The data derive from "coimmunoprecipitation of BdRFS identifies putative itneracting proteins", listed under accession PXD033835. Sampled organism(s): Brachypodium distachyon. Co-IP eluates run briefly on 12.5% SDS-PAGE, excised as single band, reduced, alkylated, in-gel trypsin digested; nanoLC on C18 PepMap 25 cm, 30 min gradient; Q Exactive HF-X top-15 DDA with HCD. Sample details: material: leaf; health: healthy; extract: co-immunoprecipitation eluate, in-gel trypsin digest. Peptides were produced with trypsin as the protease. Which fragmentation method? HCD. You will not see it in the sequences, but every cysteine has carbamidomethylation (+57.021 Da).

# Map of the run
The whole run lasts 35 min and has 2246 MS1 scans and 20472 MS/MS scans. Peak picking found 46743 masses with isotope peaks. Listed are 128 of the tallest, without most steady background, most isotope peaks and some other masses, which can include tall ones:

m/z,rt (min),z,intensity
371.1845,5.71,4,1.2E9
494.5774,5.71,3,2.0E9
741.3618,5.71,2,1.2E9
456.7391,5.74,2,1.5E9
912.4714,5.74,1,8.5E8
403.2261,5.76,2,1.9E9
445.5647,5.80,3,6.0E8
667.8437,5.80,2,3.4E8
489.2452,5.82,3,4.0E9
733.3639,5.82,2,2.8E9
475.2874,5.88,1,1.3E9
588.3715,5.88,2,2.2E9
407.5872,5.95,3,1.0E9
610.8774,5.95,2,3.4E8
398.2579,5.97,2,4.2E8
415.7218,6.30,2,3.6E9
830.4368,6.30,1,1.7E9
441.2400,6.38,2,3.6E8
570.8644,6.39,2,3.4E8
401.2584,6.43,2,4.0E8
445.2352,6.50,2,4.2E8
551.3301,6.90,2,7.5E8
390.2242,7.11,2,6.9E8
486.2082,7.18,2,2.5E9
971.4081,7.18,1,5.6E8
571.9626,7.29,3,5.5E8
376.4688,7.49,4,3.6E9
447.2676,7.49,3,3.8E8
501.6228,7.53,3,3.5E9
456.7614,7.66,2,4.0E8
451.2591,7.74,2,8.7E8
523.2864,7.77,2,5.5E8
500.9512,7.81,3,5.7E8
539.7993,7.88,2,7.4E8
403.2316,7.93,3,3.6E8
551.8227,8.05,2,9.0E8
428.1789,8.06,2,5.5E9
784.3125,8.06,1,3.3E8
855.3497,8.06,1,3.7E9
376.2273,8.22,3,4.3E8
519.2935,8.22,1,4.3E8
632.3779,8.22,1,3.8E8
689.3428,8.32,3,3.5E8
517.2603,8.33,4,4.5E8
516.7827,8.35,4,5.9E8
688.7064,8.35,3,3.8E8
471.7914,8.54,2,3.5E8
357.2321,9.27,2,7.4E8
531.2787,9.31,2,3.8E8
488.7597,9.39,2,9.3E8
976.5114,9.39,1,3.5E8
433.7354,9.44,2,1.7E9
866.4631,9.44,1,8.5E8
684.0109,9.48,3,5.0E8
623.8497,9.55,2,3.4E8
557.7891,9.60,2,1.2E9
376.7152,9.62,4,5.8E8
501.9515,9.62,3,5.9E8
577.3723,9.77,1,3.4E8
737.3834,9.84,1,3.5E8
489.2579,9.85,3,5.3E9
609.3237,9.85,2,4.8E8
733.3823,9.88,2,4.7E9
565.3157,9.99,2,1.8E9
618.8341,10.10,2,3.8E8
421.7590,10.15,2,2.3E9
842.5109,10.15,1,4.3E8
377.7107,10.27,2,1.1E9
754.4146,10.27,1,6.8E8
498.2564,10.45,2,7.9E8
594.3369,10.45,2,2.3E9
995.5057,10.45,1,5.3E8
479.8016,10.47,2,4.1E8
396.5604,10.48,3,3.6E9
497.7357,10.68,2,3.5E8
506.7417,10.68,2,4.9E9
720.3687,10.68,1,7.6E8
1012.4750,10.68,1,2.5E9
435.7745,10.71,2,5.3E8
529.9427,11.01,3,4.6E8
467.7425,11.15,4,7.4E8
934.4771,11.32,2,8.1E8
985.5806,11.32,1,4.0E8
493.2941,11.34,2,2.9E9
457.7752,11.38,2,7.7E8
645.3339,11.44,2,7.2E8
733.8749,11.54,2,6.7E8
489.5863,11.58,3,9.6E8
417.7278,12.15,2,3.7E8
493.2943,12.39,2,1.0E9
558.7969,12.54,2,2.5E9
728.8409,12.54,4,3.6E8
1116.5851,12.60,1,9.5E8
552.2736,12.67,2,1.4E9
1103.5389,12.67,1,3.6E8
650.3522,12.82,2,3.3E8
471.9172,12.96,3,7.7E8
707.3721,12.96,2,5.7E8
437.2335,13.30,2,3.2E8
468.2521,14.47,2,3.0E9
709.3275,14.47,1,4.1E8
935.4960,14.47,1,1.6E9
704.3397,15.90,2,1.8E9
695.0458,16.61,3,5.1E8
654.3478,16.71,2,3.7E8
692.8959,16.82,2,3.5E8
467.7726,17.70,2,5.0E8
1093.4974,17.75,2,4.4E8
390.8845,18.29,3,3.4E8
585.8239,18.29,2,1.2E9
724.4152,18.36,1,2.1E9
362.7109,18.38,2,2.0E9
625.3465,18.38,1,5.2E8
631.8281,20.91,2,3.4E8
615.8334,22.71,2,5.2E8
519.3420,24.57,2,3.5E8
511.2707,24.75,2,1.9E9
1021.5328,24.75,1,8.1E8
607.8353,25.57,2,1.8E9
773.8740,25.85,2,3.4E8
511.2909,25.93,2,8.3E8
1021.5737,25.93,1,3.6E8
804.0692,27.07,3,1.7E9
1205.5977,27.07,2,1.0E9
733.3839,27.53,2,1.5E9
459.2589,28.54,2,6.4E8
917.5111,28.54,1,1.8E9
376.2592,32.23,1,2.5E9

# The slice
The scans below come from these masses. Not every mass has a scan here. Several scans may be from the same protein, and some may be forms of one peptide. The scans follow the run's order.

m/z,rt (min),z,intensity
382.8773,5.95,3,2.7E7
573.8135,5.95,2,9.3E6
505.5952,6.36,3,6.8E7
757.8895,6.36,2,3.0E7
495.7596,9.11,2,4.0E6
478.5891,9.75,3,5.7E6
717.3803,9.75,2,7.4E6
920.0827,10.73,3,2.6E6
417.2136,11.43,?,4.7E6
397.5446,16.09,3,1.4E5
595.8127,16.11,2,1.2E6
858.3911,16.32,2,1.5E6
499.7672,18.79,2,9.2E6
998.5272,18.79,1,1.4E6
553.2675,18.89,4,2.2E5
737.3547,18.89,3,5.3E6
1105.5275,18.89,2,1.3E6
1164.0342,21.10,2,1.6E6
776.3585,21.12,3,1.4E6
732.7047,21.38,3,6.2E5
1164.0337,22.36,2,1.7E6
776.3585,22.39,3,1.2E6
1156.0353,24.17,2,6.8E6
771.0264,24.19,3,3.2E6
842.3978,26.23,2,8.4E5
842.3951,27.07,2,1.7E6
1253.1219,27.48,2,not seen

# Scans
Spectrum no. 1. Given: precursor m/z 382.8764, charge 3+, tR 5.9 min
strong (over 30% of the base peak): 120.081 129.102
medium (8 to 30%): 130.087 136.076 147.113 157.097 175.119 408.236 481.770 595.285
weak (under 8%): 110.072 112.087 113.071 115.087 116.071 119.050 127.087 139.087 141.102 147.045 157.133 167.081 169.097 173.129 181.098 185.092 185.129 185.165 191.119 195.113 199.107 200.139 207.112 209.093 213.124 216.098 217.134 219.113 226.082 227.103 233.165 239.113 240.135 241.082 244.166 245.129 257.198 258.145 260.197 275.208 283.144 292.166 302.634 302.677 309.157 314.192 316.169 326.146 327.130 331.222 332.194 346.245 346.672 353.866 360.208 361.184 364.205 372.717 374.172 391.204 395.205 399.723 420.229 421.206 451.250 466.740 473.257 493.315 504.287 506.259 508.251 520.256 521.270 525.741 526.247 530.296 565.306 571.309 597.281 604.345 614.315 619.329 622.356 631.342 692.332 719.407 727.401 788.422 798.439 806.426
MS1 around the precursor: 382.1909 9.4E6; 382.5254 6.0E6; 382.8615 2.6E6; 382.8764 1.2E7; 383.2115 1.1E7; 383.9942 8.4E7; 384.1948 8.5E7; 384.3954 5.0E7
What each peak is:
imm H	110.07
imm R-NH3	112.09
imm F	120.08
imm Y	136.08
a2	157.10
int. AI-CO	157.13
b2-H2O	167.08
y1	175.12
b2	185.09
int. AI	185.13
int. FA-CO	191.12
int. PF-CO	217.13
int. FA	219.11
int. PF	245.13
y2-NH3	314.19
y2	331.22
y8(3+)	353.87
y5-NH3(2+)	364.21
y5(2+)	372.72
y6-NH3(2+)	399.72
y6(2+)	408.24
y3-NH3	451.25
y7-NH3(2+)	473.26
y7(2+)	481.77
y8(2+)	530.30
y4-NH3	614.32
y4	631.34
y5-NH3	727.40
y6-NH3	798.44
Best match: SPFAIYHRR
Reliability: 99%

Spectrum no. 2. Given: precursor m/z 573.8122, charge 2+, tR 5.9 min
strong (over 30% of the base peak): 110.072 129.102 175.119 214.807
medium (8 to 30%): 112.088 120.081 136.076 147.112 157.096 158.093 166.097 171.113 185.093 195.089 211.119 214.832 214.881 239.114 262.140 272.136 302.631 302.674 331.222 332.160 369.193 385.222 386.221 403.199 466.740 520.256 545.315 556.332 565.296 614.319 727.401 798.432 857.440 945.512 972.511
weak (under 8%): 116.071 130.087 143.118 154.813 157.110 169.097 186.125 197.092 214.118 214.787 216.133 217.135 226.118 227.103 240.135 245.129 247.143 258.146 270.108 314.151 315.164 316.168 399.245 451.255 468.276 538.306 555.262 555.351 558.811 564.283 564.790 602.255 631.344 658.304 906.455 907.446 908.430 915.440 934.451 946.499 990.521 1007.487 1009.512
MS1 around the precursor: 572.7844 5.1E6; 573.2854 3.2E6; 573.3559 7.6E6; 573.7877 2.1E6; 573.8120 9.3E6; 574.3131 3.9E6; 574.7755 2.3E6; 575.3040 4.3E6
The same neutral mass as scan 1, at another charge and at about the same time. Shared peaks include scan 1's b2, y1, y2 and y4.
What each peak is:
imm H	110.07
imm R-NH3	112.09
imm F	120.08
imm Y	136.08
a2	157.10
y1-H2O	157.11
y1-NH3	158.09
y1	175.12
b2	185.09
b3-H2O	314.15
int. PFA	316.17
y2	331.22
b3	332.16
b4	403.20
y3-NH3	451.26
y3	468.28
p-NH3(2+)	565.30
y4-NH3	614.32
y4	631.34
y5-NH3	727.40
y6-NH3	798.43
y7-NH3	945.51
b8	972.51
Best match: SPFAIYHRR
Reliability: 99%

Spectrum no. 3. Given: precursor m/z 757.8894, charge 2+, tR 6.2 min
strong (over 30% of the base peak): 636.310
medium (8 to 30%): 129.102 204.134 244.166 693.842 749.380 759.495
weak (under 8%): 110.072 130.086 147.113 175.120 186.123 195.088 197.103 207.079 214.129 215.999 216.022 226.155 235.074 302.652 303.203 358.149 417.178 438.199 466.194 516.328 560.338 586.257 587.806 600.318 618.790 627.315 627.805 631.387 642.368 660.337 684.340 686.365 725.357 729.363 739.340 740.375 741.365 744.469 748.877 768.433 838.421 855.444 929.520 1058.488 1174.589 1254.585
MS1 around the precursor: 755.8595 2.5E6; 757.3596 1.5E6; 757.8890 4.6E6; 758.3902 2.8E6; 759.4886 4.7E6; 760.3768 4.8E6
What each peak is:
y1-H2O	129.10
y1-NH3	130.09
y1	147.11
b2-NH3	197.10
b2	214.13
y2-H2O	226.16
y2	244.17
int. PFGD	417.18
b5	586.26
b11(2+)	636.31
y6	660.34
p-H2O(2+)	748.88
p-NH3(2+)	749.38
b7-NH3	838.42
b7	855.44
y8	929.52
b11-NH3	1254.59
Best match: GRENEIRPFGDPK
Reliability: 90%

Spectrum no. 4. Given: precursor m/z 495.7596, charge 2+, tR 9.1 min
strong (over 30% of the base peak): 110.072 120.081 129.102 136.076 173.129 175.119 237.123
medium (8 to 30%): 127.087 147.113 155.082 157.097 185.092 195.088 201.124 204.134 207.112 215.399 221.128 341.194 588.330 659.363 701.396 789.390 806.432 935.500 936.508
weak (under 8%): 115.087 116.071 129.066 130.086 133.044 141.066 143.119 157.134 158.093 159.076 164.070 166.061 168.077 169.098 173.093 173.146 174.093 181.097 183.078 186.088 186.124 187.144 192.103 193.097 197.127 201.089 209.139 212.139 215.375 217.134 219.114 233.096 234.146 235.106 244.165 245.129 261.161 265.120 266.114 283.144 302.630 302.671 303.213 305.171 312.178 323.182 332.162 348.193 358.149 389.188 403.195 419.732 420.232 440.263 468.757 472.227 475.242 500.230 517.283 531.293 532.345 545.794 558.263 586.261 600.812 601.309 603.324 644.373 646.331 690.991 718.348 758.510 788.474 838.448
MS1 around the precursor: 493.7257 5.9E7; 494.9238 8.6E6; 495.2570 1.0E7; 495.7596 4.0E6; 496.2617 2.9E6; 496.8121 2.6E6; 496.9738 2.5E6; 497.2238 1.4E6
What each peak is:
imm H	110.07
y1-H2O	129.10
y1-NH3	130.09
imm Y	136.08
y1	147.11
a2	173.13
y2-H2O	186.12
b2	201.12
y2	204.13
a3	244.17
y3-H2O	323.18
y3	341.19
y4	440.26
y5	603.32
y6	718.35
y7	789.39
Best match: SLADYVHGK at M+1
Reliability: 90%
Probably co-isolated: SPFAIYHR [z=2] - y1 175.12, b2 185.09, y2 312.18, b3 332.16, b4 403.20, y3 475.24, y4 588.33, y5 659.36, y6 806.43

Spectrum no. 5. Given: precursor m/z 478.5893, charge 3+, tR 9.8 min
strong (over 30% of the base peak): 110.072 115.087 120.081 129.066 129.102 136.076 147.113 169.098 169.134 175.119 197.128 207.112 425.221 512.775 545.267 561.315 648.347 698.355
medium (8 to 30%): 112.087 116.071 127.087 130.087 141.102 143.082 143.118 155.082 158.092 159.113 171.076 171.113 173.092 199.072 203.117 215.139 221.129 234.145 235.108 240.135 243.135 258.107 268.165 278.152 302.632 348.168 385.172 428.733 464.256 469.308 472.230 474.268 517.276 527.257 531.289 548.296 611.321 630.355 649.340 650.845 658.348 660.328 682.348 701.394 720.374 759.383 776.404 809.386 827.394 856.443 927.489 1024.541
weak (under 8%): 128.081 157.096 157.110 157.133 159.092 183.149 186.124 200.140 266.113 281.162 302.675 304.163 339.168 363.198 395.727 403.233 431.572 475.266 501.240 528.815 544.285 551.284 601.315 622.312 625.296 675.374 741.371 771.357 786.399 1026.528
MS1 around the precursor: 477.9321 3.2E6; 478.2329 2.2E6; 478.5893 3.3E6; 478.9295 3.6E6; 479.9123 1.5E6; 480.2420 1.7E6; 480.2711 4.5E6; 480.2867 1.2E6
What each peak is:
imm R-NH3	112.09
y1-H2O	157.11
y1-NH3	158.09
imm W	159.09
y1	175.12
y4(2+)	281.16
y2-NH3	348.17
y3	464.26
a5	517.28
b5-H2O	527.26
y9(2+)	531.29
y4-NH3	544.29
b5	545.27
y4	561.32
a6	630.36
y5	648.35
b6	658.35
y6-NH3	759.38
y6	776.40
b7	786.40
Best match: SREATIQSPVW[+3.9949]R
Reliability: 90%

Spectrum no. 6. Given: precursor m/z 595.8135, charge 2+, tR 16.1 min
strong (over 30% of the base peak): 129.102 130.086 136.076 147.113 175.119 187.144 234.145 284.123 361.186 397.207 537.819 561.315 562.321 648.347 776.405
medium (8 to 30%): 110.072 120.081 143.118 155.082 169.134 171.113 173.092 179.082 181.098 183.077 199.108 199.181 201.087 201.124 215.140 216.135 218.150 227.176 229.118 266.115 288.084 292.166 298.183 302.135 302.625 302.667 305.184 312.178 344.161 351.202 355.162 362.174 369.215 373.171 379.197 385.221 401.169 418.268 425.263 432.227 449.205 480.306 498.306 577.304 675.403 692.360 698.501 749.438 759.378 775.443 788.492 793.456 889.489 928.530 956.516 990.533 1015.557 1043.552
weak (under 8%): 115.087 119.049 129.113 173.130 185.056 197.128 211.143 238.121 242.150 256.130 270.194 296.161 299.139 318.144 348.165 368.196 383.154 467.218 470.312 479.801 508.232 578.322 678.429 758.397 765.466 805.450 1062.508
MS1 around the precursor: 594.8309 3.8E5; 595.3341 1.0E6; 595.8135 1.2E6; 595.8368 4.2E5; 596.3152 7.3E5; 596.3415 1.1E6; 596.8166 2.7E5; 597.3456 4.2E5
Relative to scan 5, the neutral mass is about 243.13 Da lighter. Recurring here: that scan's y1, y4, y5 and y6. Moved by the same mass: that scan's b5 to 302.14 (b3 here).
What each peak is:
imm R	129.11
a2	173.09
y1	175.12
b2-H2O	183.08
b2	201.09
b3-H2O	284.12
b3	302.14
y2-NH3	348.17
b4-H2O	397.21
y4	561.32
y5	648.35
y6-H2O	758.40
y6-NH3	759.38
y6	776.41
y7	889.49
y8	990.53
Best match: EATIQSPVW[+3.9949]R
Reliability: 90%

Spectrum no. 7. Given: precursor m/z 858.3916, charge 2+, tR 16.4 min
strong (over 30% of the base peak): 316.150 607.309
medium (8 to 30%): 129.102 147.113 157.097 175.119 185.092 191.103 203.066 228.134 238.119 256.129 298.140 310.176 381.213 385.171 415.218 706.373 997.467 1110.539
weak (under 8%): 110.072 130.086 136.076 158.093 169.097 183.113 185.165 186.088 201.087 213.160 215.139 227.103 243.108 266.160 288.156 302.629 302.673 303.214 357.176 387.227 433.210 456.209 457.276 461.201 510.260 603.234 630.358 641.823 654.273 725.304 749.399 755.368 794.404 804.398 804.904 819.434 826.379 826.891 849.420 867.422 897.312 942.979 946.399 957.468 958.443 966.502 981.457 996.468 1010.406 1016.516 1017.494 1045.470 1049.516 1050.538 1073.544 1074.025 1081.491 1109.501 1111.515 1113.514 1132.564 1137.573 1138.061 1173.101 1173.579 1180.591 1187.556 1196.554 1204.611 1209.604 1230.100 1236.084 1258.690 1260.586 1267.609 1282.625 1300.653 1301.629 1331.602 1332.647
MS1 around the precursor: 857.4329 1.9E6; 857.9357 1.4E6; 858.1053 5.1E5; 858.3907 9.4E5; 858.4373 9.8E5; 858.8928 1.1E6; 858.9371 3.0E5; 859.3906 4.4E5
What each peak is:
y1-H2O	129.10
y1-NH3	130.09
imm Y	136.08
y1	147.11
a2	157.10
b2	185.09
a3	228.13
b3-H2O	238.12
b3	256.13
int. PAE	298.14
y2	310.18
a4	357.18
y3	381.21
b4	385.17
b5	456.21
int. PEAY	461.20
y4	510.26
y5	607.31
y6	706.37
b8	897.31
b9-CH4SO	946.40
y8	966.50
b9	1010.41
b10-CH4SO	1045.47
y9-H2O	1111.52
y11-CH4SO	1267.61
y11	1331.60
Best match: SPAEAMM[+31.9898]M[+15.9949]LVPEAYK
Reliability: 60%
Other candidates: SPAEAM[+31.9898]MM[+15.9949]LVPEAYK 20%

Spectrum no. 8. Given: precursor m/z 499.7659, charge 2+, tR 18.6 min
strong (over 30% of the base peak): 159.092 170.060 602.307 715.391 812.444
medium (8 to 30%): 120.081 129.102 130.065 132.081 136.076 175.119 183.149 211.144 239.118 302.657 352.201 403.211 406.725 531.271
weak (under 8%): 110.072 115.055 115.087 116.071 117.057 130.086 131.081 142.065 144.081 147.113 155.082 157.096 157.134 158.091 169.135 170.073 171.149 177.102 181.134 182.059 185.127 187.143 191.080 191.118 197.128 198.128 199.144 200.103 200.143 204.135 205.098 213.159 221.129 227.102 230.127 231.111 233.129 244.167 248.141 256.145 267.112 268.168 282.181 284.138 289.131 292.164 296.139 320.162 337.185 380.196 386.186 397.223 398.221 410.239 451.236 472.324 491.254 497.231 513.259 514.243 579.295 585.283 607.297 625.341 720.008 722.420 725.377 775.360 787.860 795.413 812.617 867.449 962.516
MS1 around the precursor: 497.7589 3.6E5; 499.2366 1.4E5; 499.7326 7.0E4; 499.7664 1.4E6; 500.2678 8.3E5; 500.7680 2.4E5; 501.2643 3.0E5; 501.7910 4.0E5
What each peak is:
int. LA-CO	157.13
y1-NH3	158.09
imm W	159.09
y1	175.12
int. PL-CO	183.15
int. LA	185.13
int. AQ	200.10
int. PL	211.14
a2	256.15
int. PLA	282.18
b2	284.14
y2-NH3	289.13
y3-NH3	386.19
b3	397.22
y3	403.21
y7(2+)	406.73
int. PLAQ	410.24
p-NH3(2+)	491.25
y4-H2O	513.26
y4-NH3	514.24
y4	531.27
b5-NH3	579.30
y5-NH3	585.28
y5	602.31
y6	715.39
y7-NH3	795.41
y7	812.44
Best match: WPLAQPMR
Reliability: 99%

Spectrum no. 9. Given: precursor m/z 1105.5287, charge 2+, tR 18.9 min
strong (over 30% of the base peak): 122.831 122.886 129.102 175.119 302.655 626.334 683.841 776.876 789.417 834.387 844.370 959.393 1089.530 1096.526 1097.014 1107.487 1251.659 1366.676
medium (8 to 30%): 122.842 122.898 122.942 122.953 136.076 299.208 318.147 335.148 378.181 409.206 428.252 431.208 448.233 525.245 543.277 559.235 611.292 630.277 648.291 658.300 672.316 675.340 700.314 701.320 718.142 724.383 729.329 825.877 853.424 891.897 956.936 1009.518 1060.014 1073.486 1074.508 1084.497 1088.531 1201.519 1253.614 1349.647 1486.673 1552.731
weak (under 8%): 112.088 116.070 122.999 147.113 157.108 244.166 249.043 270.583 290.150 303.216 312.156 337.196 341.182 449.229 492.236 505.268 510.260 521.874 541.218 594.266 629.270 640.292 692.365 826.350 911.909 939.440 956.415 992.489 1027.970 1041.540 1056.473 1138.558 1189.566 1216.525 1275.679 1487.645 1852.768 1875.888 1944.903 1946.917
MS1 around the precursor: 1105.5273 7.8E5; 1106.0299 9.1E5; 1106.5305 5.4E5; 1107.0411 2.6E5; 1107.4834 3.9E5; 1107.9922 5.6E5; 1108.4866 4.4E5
What each peak is:
imm R-NH3	112.09
imm Y	136.08
y1-H2O	157.11
y1	175.12
b3	299.21
y2	335.15
b4	428.25
y3-NH3	431.21
y3	448.23
b5	543.28
y4-NH3	594.27
y4	611.29
y9(2+)	626.33
b6-H2O	640.29
b6	658.30
y10-NH3(2+)	675.34
y10(2+)	683.84
y5	724.38
b7	729.33
y12(2+)	776.88
y13-NH3(2+)	825.88
b8-H2O	826.35
y13(2+)	834.39
b8	844.37
y6	853.42
y14(2+)	891.90
y15(2+)	956.42
b9	959.39
y7-NH3	992.49
y7	1009.52
p-H2O(2+)	1096.53
p-NH3(2+)	1097.01
y8	1138.56
b11	1201.52
y9	1251.66
y10-NH3	1349.65
y10	1366.68
b13	1486.67
y12	1552.73
b16	1875.89
Best match: VAKEDDADDIERELYICR
Reliability: 99%

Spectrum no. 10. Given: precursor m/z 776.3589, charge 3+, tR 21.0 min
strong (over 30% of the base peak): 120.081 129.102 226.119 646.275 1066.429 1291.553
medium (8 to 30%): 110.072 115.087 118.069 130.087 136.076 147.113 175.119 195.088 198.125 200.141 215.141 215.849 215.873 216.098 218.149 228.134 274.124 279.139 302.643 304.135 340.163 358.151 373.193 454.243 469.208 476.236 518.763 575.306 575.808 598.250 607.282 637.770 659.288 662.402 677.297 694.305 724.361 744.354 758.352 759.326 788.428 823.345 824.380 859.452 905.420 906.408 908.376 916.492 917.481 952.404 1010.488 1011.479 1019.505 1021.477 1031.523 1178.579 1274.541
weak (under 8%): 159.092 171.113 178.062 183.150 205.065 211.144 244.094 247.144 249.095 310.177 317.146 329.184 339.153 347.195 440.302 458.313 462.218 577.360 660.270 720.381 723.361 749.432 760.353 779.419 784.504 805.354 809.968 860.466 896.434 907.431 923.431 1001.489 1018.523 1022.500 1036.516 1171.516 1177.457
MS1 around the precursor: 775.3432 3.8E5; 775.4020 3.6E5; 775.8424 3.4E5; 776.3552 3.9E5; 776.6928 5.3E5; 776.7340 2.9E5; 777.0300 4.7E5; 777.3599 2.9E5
What each peak is:
imm F	120.08
y1-H2O	129.10
y1-NH3	130.09
y1	147.11
int. LP-CO	183.15
int. PQ-CO	198.13
y2-H2O	200.14
int. GM[+15.9949]	205.07
int. LP	211.14
b2	216.10
y2	218.15
int. PQ	226.12
int. NE	244.09
int. VF	247.14
int. VGM[+15.9949]	304.14
b3	317.15
y3-H2O	329.18
int. PQN	340.16
y3	347.20
int. PQNE	469.21
y4	476.24
int. PQNEE	598.25
y5	607.28
y11-NH3(2+)	637.77
y11(2+)	646.28
b7-H2O	659.29
b7-NH3	660.27
b7	677.30
y6	694.31
b8-H2O	758.35
b8-NH3	759.33
y7-H2O	805.35
y7	823.35
b9-H2O	905.42
b9-NH3	906.41
b9	923.43
y8	952.40
b10-NH3	1019.51
b10	1036.52
y9	1066.43
y10-NH3	1177.46
y11-NH3	1274.54
y11	1291.55
Best match: TNTGVGM[+15.9949]VFLPQNEESMEEAK
Reliability: 99%

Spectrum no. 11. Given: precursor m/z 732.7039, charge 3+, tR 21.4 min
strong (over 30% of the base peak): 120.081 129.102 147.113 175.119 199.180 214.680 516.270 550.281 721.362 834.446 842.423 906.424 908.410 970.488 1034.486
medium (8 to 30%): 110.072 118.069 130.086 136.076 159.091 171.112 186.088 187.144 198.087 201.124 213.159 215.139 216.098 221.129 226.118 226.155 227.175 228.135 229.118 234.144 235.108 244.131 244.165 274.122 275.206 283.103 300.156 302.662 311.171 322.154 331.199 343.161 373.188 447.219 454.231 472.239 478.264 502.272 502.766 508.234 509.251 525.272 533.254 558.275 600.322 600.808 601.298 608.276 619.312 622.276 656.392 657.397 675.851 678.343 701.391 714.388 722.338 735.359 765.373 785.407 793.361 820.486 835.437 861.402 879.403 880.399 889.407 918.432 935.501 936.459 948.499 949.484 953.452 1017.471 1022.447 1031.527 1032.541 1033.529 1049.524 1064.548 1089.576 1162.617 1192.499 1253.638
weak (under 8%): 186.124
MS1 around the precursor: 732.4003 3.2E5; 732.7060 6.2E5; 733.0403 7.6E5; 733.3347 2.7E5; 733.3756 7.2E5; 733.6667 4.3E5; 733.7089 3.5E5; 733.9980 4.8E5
What each peak is:
imm H	110.07
imm W	159.09
y1	175.12
a2	199.18
b2	227.18
int. GEI	300.16
y2	322.15
y3	508.23
b10-H2O(2+)	516.27
b10(2+)	525.27
y4-CH4SO	558.28
y4	622.28
b7	721.36
y5	735.36
y6-CH4SO	785.41
b8	834.45
y7-CH4SO	842.42
y7	906.42
y8-CH4SO	970.49
b10-H2O	1031.53
y8	1034.49
b11	1162.62
Best match: LLGHNGEINTIQGNLNWM[+15.9949]R
Reliability: 99%

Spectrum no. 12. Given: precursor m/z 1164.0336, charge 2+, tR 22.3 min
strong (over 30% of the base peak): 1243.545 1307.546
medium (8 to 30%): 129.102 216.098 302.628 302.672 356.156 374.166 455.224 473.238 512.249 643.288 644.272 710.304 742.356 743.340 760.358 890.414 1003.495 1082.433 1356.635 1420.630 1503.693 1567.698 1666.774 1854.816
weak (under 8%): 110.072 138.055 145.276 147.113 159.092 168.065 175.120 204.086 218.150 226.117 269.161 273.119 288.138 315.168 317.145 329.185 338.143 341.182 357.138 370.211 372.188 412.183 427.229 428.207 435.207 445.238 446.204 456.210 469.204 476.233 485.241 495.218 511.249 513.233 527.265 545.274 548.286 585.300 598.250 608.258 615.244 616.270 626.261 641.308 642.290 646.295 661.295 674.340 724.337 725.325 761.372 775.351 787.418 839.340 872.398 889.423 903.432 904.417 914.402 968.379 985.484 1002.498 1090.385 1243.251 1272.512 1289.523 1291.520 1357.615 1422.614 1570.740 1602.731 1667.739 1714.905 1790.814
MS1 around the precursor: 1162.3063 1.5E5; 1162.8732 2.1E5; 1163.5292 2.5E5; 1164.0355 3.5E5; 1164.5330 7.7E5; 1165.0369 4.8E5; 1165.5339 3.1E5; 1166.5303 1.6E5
The same neutral mass as scan 10, in a different charge state. A modification may sit on another residue here, which would move the fragments between the two sites. Shared peaks include scan 10's b2, b3, y1, y2 and y4.
What each peak is:
y1-H2O	129.10
y1	147.11
b2	216.10
y2	218.15
int. PQ	226.12
int. NTG	273.12
int. VGM	288.14
int. TGVG	315.17
b3	317.15
y3-H2O	329.19
b4-H2O	356.16
b4-NH3	357.14
int. NTGV	372.19
b4	374.17
int. GMVF	435.21
a5	445.24
b5-H2O	455.22
b5-NH3	456.21
int. PQNE	469.20
b5	473.24
y4	476.23
b6-H2O	512.25
b6-NH3	513.23
int. PQNEE	598.25
b7-H2O	643.29
b7-NH3	644.27
b7	661.30
y6	710.30
b8-H2O	742.36
b8-NH3	743.34
b8	760.36
y13-H2O(2+)	775.35
y7	839.34
b9-H2O	889.42
b9-NH3	890.41
y8	968.38
b10-H2O	1002.50
b10-NH3	1003.50
y9	1082.43
y11-CH4SO	1243.55
y11-H2O	1289.52
y11	1307.55
y12-CH4SO	1356.64
y12	1420.63
y13-CH4SO	1503.69
y13	1567.70
y14	1666.77
y16	1854.82
Best match: TNTGVGMVFLPQNEESM[+15.9949]EEAK
Reliability: 99%

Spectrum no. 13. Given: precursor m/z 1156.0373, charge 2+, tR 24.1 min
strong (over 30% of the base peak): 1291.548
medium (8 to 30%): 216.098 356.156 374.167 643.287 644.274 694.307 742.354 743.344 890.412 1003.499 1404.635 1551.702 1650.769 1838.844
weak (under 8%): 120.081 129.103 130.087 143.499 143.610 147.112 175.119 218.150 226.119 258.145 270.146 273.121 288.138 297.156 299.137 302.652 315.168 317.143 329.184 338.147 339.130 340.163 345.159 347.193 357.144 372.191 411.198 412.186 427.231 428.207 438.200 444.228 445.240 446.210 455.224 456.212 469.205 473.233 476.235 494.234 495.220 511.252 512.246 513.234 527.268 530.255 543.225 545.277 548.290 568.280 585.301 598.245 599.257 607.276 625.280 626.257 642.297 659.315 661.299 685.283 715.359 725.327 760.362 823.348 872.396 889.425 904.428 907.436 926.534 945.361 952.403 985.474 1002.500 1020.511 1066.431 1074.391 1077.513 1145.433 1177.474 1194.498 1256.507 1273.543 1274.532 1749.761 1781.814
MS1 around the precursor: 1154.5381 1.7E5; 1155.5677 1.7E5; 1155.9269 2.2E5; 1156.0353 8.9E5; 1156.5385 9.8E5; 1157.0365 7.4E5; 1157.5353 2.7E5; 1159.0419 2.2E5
Against scan 12, this peptide measures about 15.99 Da lighter. Shared peaks include scan 12's b3, b4, b5, b7, b8, y1, y2 and y4. Shifted by that mass: that scan's y6 to 694.31, y7 to 823.35, y8 to 952.40, y9 to 1066.43, y11 to 1291.55.
What each peak is:
imm F	120.08
y1-H2O	129.10
y1-NH3	130.09
y1	147.11
b2	216.10
y2	218.15
int. PQ	226.12
int. TGV	258.15
int. NTG	273.12
int. VGM	288.14
b3-H2O	299.14
int. TGVG	315.17
b3	317.14
y3-H2O	329.18
int. PQN	340.16
int. GVGM	345.16
y3	347.19
b4-H2O	356.16
b4-NH3	357.14
int. NTGV	372.19
b4	374.17
a5	445.24
b5-H2O	455.22
b5-NH3	456.21
int. PQNE	469.21
b5	473.23
y4	476.24
b6-H2O	512.25
b6-NH3	513.23
b6	530.26
int. PQNEE	598.25
y5	607.28
b7-H2O	643.29
b7-NH3	644.27
b7	661.30
int. PQNEES	685.28
y6	694.31
b8-H2O	742.35
b8-NH3	743.34
b8	760.36
y7	823.35
b9-H2O	889.43
b9-NH3	890.41
b9	907.44
y8	952.40
b10-H2O	1002.50
b10-NH3	1003.50
b10	1020.51
y9	1066.43
y10-NH3	1177.47
y10	1194.50
y11-H2O	1273.54
y11-NH3	1274.53
y11	1291.55
y12	1404.64
y13	1551.70
y14	1650.77
y15	1781.81
y16	1838.84
Best match: TNTGVGMVFLPQNEESMEEAK
Reliability: 99%

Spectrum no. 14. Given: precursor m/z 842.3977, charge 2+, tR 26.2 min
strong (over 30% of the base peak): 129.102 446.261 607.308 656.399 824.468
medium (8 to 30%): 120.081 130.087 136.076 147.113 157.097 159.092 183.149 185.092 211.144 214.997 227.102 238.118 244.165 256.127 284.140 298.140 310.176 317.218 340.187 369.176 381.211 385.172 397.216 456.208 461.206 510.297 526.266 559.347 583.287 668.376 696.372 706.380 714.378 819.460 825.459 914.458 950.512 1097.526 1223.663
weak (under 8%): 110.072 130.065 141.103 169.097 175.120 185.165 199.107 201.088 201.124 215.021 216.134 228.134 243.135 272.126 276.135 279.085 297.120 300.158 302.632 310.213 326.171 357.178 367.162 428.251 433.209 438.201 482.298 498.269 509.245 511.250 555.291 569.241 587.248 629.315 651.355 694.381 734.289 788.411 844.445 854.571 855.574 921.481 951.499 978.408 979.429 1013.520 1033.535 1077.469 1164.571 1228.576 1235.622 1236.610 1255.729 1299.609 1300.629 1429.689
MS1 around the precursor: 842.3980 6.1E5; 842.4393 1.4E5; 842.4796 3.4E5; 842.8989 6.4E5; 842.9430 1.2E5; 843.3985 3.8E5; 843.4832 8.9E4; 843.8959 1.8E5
What each peak is:
y1-H2O	129.10
y1-NH3	130.09
imm Y	136.08
y1	147.11
a2	157.10
b2	185.09
a3	228.13
b3-H2O	238.12
b3	256.13
int. AEA	272.13
int. PAE	298.14
y2	310.18
int. LVP	310.21
int. VPE	326.17
a4	357.18
b4-H2O	367.16
int. PAEA	369.18
y3	381.21
b4	385.17
b5-H2O	438.20
b5	456.21
int. PEAY	461.21
b6-H2O	569.24
b6	587.25
y5	607.31
y6	706.38
b7	734.29
y7	819.46
y8	950.51
b9	978.41
y9-CH4SO	1033.54
b10	1077.47
y9	1097.53
y10-CH4SO	1164.57
y10	1228.58
y11-CH4SO	1235.62
y11	1299.61
Best match: SPAEAMM[+15.9949]MLVPEAYK
Reliability: 95%

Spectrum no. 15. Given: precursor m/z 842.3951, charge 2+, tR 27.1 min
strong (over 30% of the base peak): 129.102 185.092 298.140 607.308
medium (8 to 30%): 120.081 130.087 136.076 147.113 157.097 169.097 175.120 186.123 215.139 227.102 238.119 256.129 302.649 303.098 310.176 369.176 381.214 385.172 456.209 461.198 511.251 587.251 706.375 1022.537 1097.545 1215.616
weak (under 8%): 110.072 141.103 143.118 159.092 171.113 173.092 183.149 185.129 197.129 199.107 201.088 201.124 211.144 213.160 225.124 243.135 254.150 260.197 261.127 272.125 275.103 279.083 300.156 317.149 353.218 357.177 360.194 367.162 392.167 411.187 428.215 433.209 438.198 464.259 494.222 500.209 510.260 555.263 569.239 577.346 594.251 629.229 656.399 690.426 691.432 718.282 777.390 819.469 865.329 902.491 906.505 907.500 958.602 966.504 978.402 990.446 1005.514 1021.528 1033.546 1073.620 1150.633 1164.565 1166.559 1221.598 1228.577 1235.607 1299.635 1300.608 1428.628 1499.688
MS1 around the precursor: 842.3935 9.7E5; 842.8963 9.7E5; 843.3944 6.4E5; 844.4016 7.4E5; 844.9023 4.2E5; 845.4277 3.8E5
Same precursor as scan 14. A modification may sit on another residue here, which would move the fragments between the two sites. Recurring here: that scan's y2, y3, y5, y6, y7, y9, y10 and y11.
What each peak is:
y1-H2O	129.10
y1-NH3	130.09
imm Y	136.08
int. PA-CO	141.10
y1	147.11
a2	157.10
int. PA	169.10
int. AE-CO	173.09
b2	185.09
int. VP	197.13
int. PE-CO	199.11
int. AE	201.09
int. LV	213.16
int. PE	227.10
b3-H2O	238.12
b3	256.13
int. M[+15.9949]L	261.13
int. AEA	272.13
int. MM[+15.9949]	279.08
int. PAE	298.14
y2	310.18
a4	357.18
int. M[+15.9949]LV	360.19
b4-H2O	367.16
int. PAEA	369.18
y3	381.21
b4	385.17
int. MM[+15.9949]L	392.17
a5	428.22
b5-H2O	438.20
b5	456.21
y4	510.26
b6-H2O	569.24
b6	587.25
y5	607.31
y6	706.38
b7	718.28
y7	819.47
b8	865.33
y8	966.50
b9	978.40
y9-CH4SO	1033.55
y9	1097.55
y10	1228.58
y11	1299.64
y13	1499.69
Best match: SPAEAMMM[+15.9949]LVPEAYK
Reliability: 98%

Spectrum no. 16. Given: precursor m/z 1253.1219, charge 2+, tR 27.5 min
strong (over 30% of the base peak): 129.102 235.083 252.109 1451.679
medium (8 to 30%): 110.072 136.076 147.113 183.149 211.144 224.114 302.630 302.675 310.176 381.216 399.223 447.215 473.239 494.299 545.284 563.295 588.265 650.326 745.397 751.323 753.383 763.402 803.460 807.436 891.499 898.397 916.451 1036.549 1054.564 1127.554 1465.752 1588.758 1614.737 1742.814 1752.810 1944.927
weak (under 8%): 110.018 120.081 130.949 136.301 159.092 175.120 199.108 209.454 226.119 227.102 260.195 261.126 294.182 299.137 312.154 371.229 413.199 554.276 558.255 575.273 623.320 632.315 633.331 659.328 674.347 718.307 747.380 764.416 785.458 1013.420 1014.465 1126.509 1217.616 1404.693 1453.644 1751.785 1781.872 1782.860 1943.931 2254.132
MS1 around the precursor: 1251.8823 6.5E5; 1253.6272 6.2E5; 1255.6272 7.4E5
What each peak is:
imm H	110.07
imm F	120.08
y1-H2O	129.10
imm Y	136.08
y1	147.11
int. PT	199.11
a2	224.11
int. PE	227.10
b2-NH3	235.08
b2	252.11
y2	310.18
int. PTLS	399.22
y3	473.24
b5-H2O	545.28
b5	563.30
y4	588.27
b6-H2O	632.32
b6	650.33
b7-H2O	745.40
y5	751.32
b7	763.40
b8	891.50
y6	898.40
y7	1013.42
b9-H2O	1036.55
b9	1054.56
y8	1126.51
y18(2+)	1127.55
y11	1451.68
y12	1614.74
y13	1742.81
y18	2254.13
Best match: NHPTLSIKYPEVIDFYDYYK
Reliability: 99%

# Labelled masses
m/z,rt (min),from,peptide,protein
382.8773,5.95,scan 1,SPFAIYHRR,glutamate synthase (ferredoxin) (I1GRK9)
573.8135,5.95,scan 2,SPFAIYHRR,glutamate synthase (ferredoxin) (I1GRK9)
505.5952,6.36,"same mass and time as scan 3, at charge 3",GRENEIRPFGDPK,glutamate synthase (ferredoxin) (I1GRK9)
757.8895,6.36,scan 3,GRENEIRPFGDPK,glutamate synthase (ferredoxin) (I1GRK9)
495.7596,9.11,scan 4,SLADYVHGK at M+1,-
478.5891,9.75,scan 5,SREATIQSPVW[+3.9949]R,glutamate synthase (ferredoxin) (I1GRK9)
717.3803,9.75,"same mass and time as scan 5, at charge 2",SREATIQSPVW[+3.9949]R,glutamate synthase (ferredoxin) (I1GRK9)
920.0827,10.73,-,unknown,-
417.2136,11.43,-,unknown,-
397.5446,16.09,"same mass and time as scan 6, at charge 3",EATIQSPVW[+3.9949]R,glutamate synthase (ferredoxin) (I1GRK9)
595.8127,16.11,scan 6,EATIQSPVW[+3.9949]R,glutamate synthase (ferredoxin) (I1GRK9)
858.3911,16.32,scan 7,SPAEAMM[+31.9898]M[+15.9949]LVPEAYK (site uncertain),glutamate synthase (ferredoxin) (I1GRK9)
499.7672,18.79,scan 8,WPLAQPMR,glutamate synthase (ferredoxin) (I1GRK9)
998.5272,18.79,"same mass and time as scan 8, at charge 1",WPLAQPMR,glutamate synthase (ferredoxin) (I1GRK9)
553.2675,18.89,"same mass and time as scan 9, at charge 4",VAKEDDADDIERELYICR,glutamate synthase (ferredoxin) (I1GRK9)
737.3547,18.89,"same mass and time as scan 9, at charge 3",VAKEDDADDIERELYICR,glutamate synthase (ferredoxin) (I1GRK9)
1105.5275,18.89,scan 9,VAKEDDADDIERELYICR,glutamate synthase (ferredoxin) (I1GRK9)
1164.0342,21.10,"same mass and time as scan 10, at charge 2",TNTGVGM[+15.9949]VFLPQNEESMEEAK,glutamate synthase (ferredoxin) (I1GRK9)
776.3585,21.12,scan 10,TNTGVGM[+15.9949]VFLPQNEESMEEAK,glutamate synthase (ferredoxin) (I1GRK9)
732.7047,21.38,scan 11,LLGHNGEINTIQGNLNWM[+15.9949]R,glutamate synthase (ferredoxin) (I1GRK9)
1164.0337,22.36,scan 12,TNTGVGMVFLPQNEESM[+15.9949]EEAK,glutamate synthase (ferredoxin) (I1GRK9)
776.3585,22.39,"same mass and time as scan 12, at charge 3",TNTGVGMVFLPQNEESM[+15.9949]EEAK,glutamate synthase (ferredoxin) (I1GRK9)
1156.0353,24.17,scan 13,TNTGVGMVFLPQNEESMEEAK,glutamate synthase (ferredoxin) (I1GRK9)
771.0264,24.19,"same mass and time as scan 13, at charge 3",TNTGVGMVFLPQNEESMEEAK,glutamate synthase (ferredoxin) (I1GRK9)
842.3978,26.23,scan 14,SPAEAMM[+15.9949]MLVPEAYK,glutamate synthase (ferredoxin) (I1GRK9)
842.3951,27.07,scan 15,SPAEAMMM[+15.9949]LVPEAYK,glutamate synthase (ferredoxin) (I1GRK9)
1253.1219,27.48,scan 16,NHPTLSIKYPEVIDFYDYYK,glutamate synthase (ferredoxin) (I1GRK9)

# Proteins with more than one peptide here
- Scans 1, 2, 3, 5, 6, 7, 8, 9, 10, 11, 12, 13, 14, 15 and 16: 10 peptides of glutamate synthase (ferredoxin) (LOC100827937, I1GRK9). These scans cover residues 159-179, 224-241, 292-300, 309-360 and 380-414 of its 1608 residues.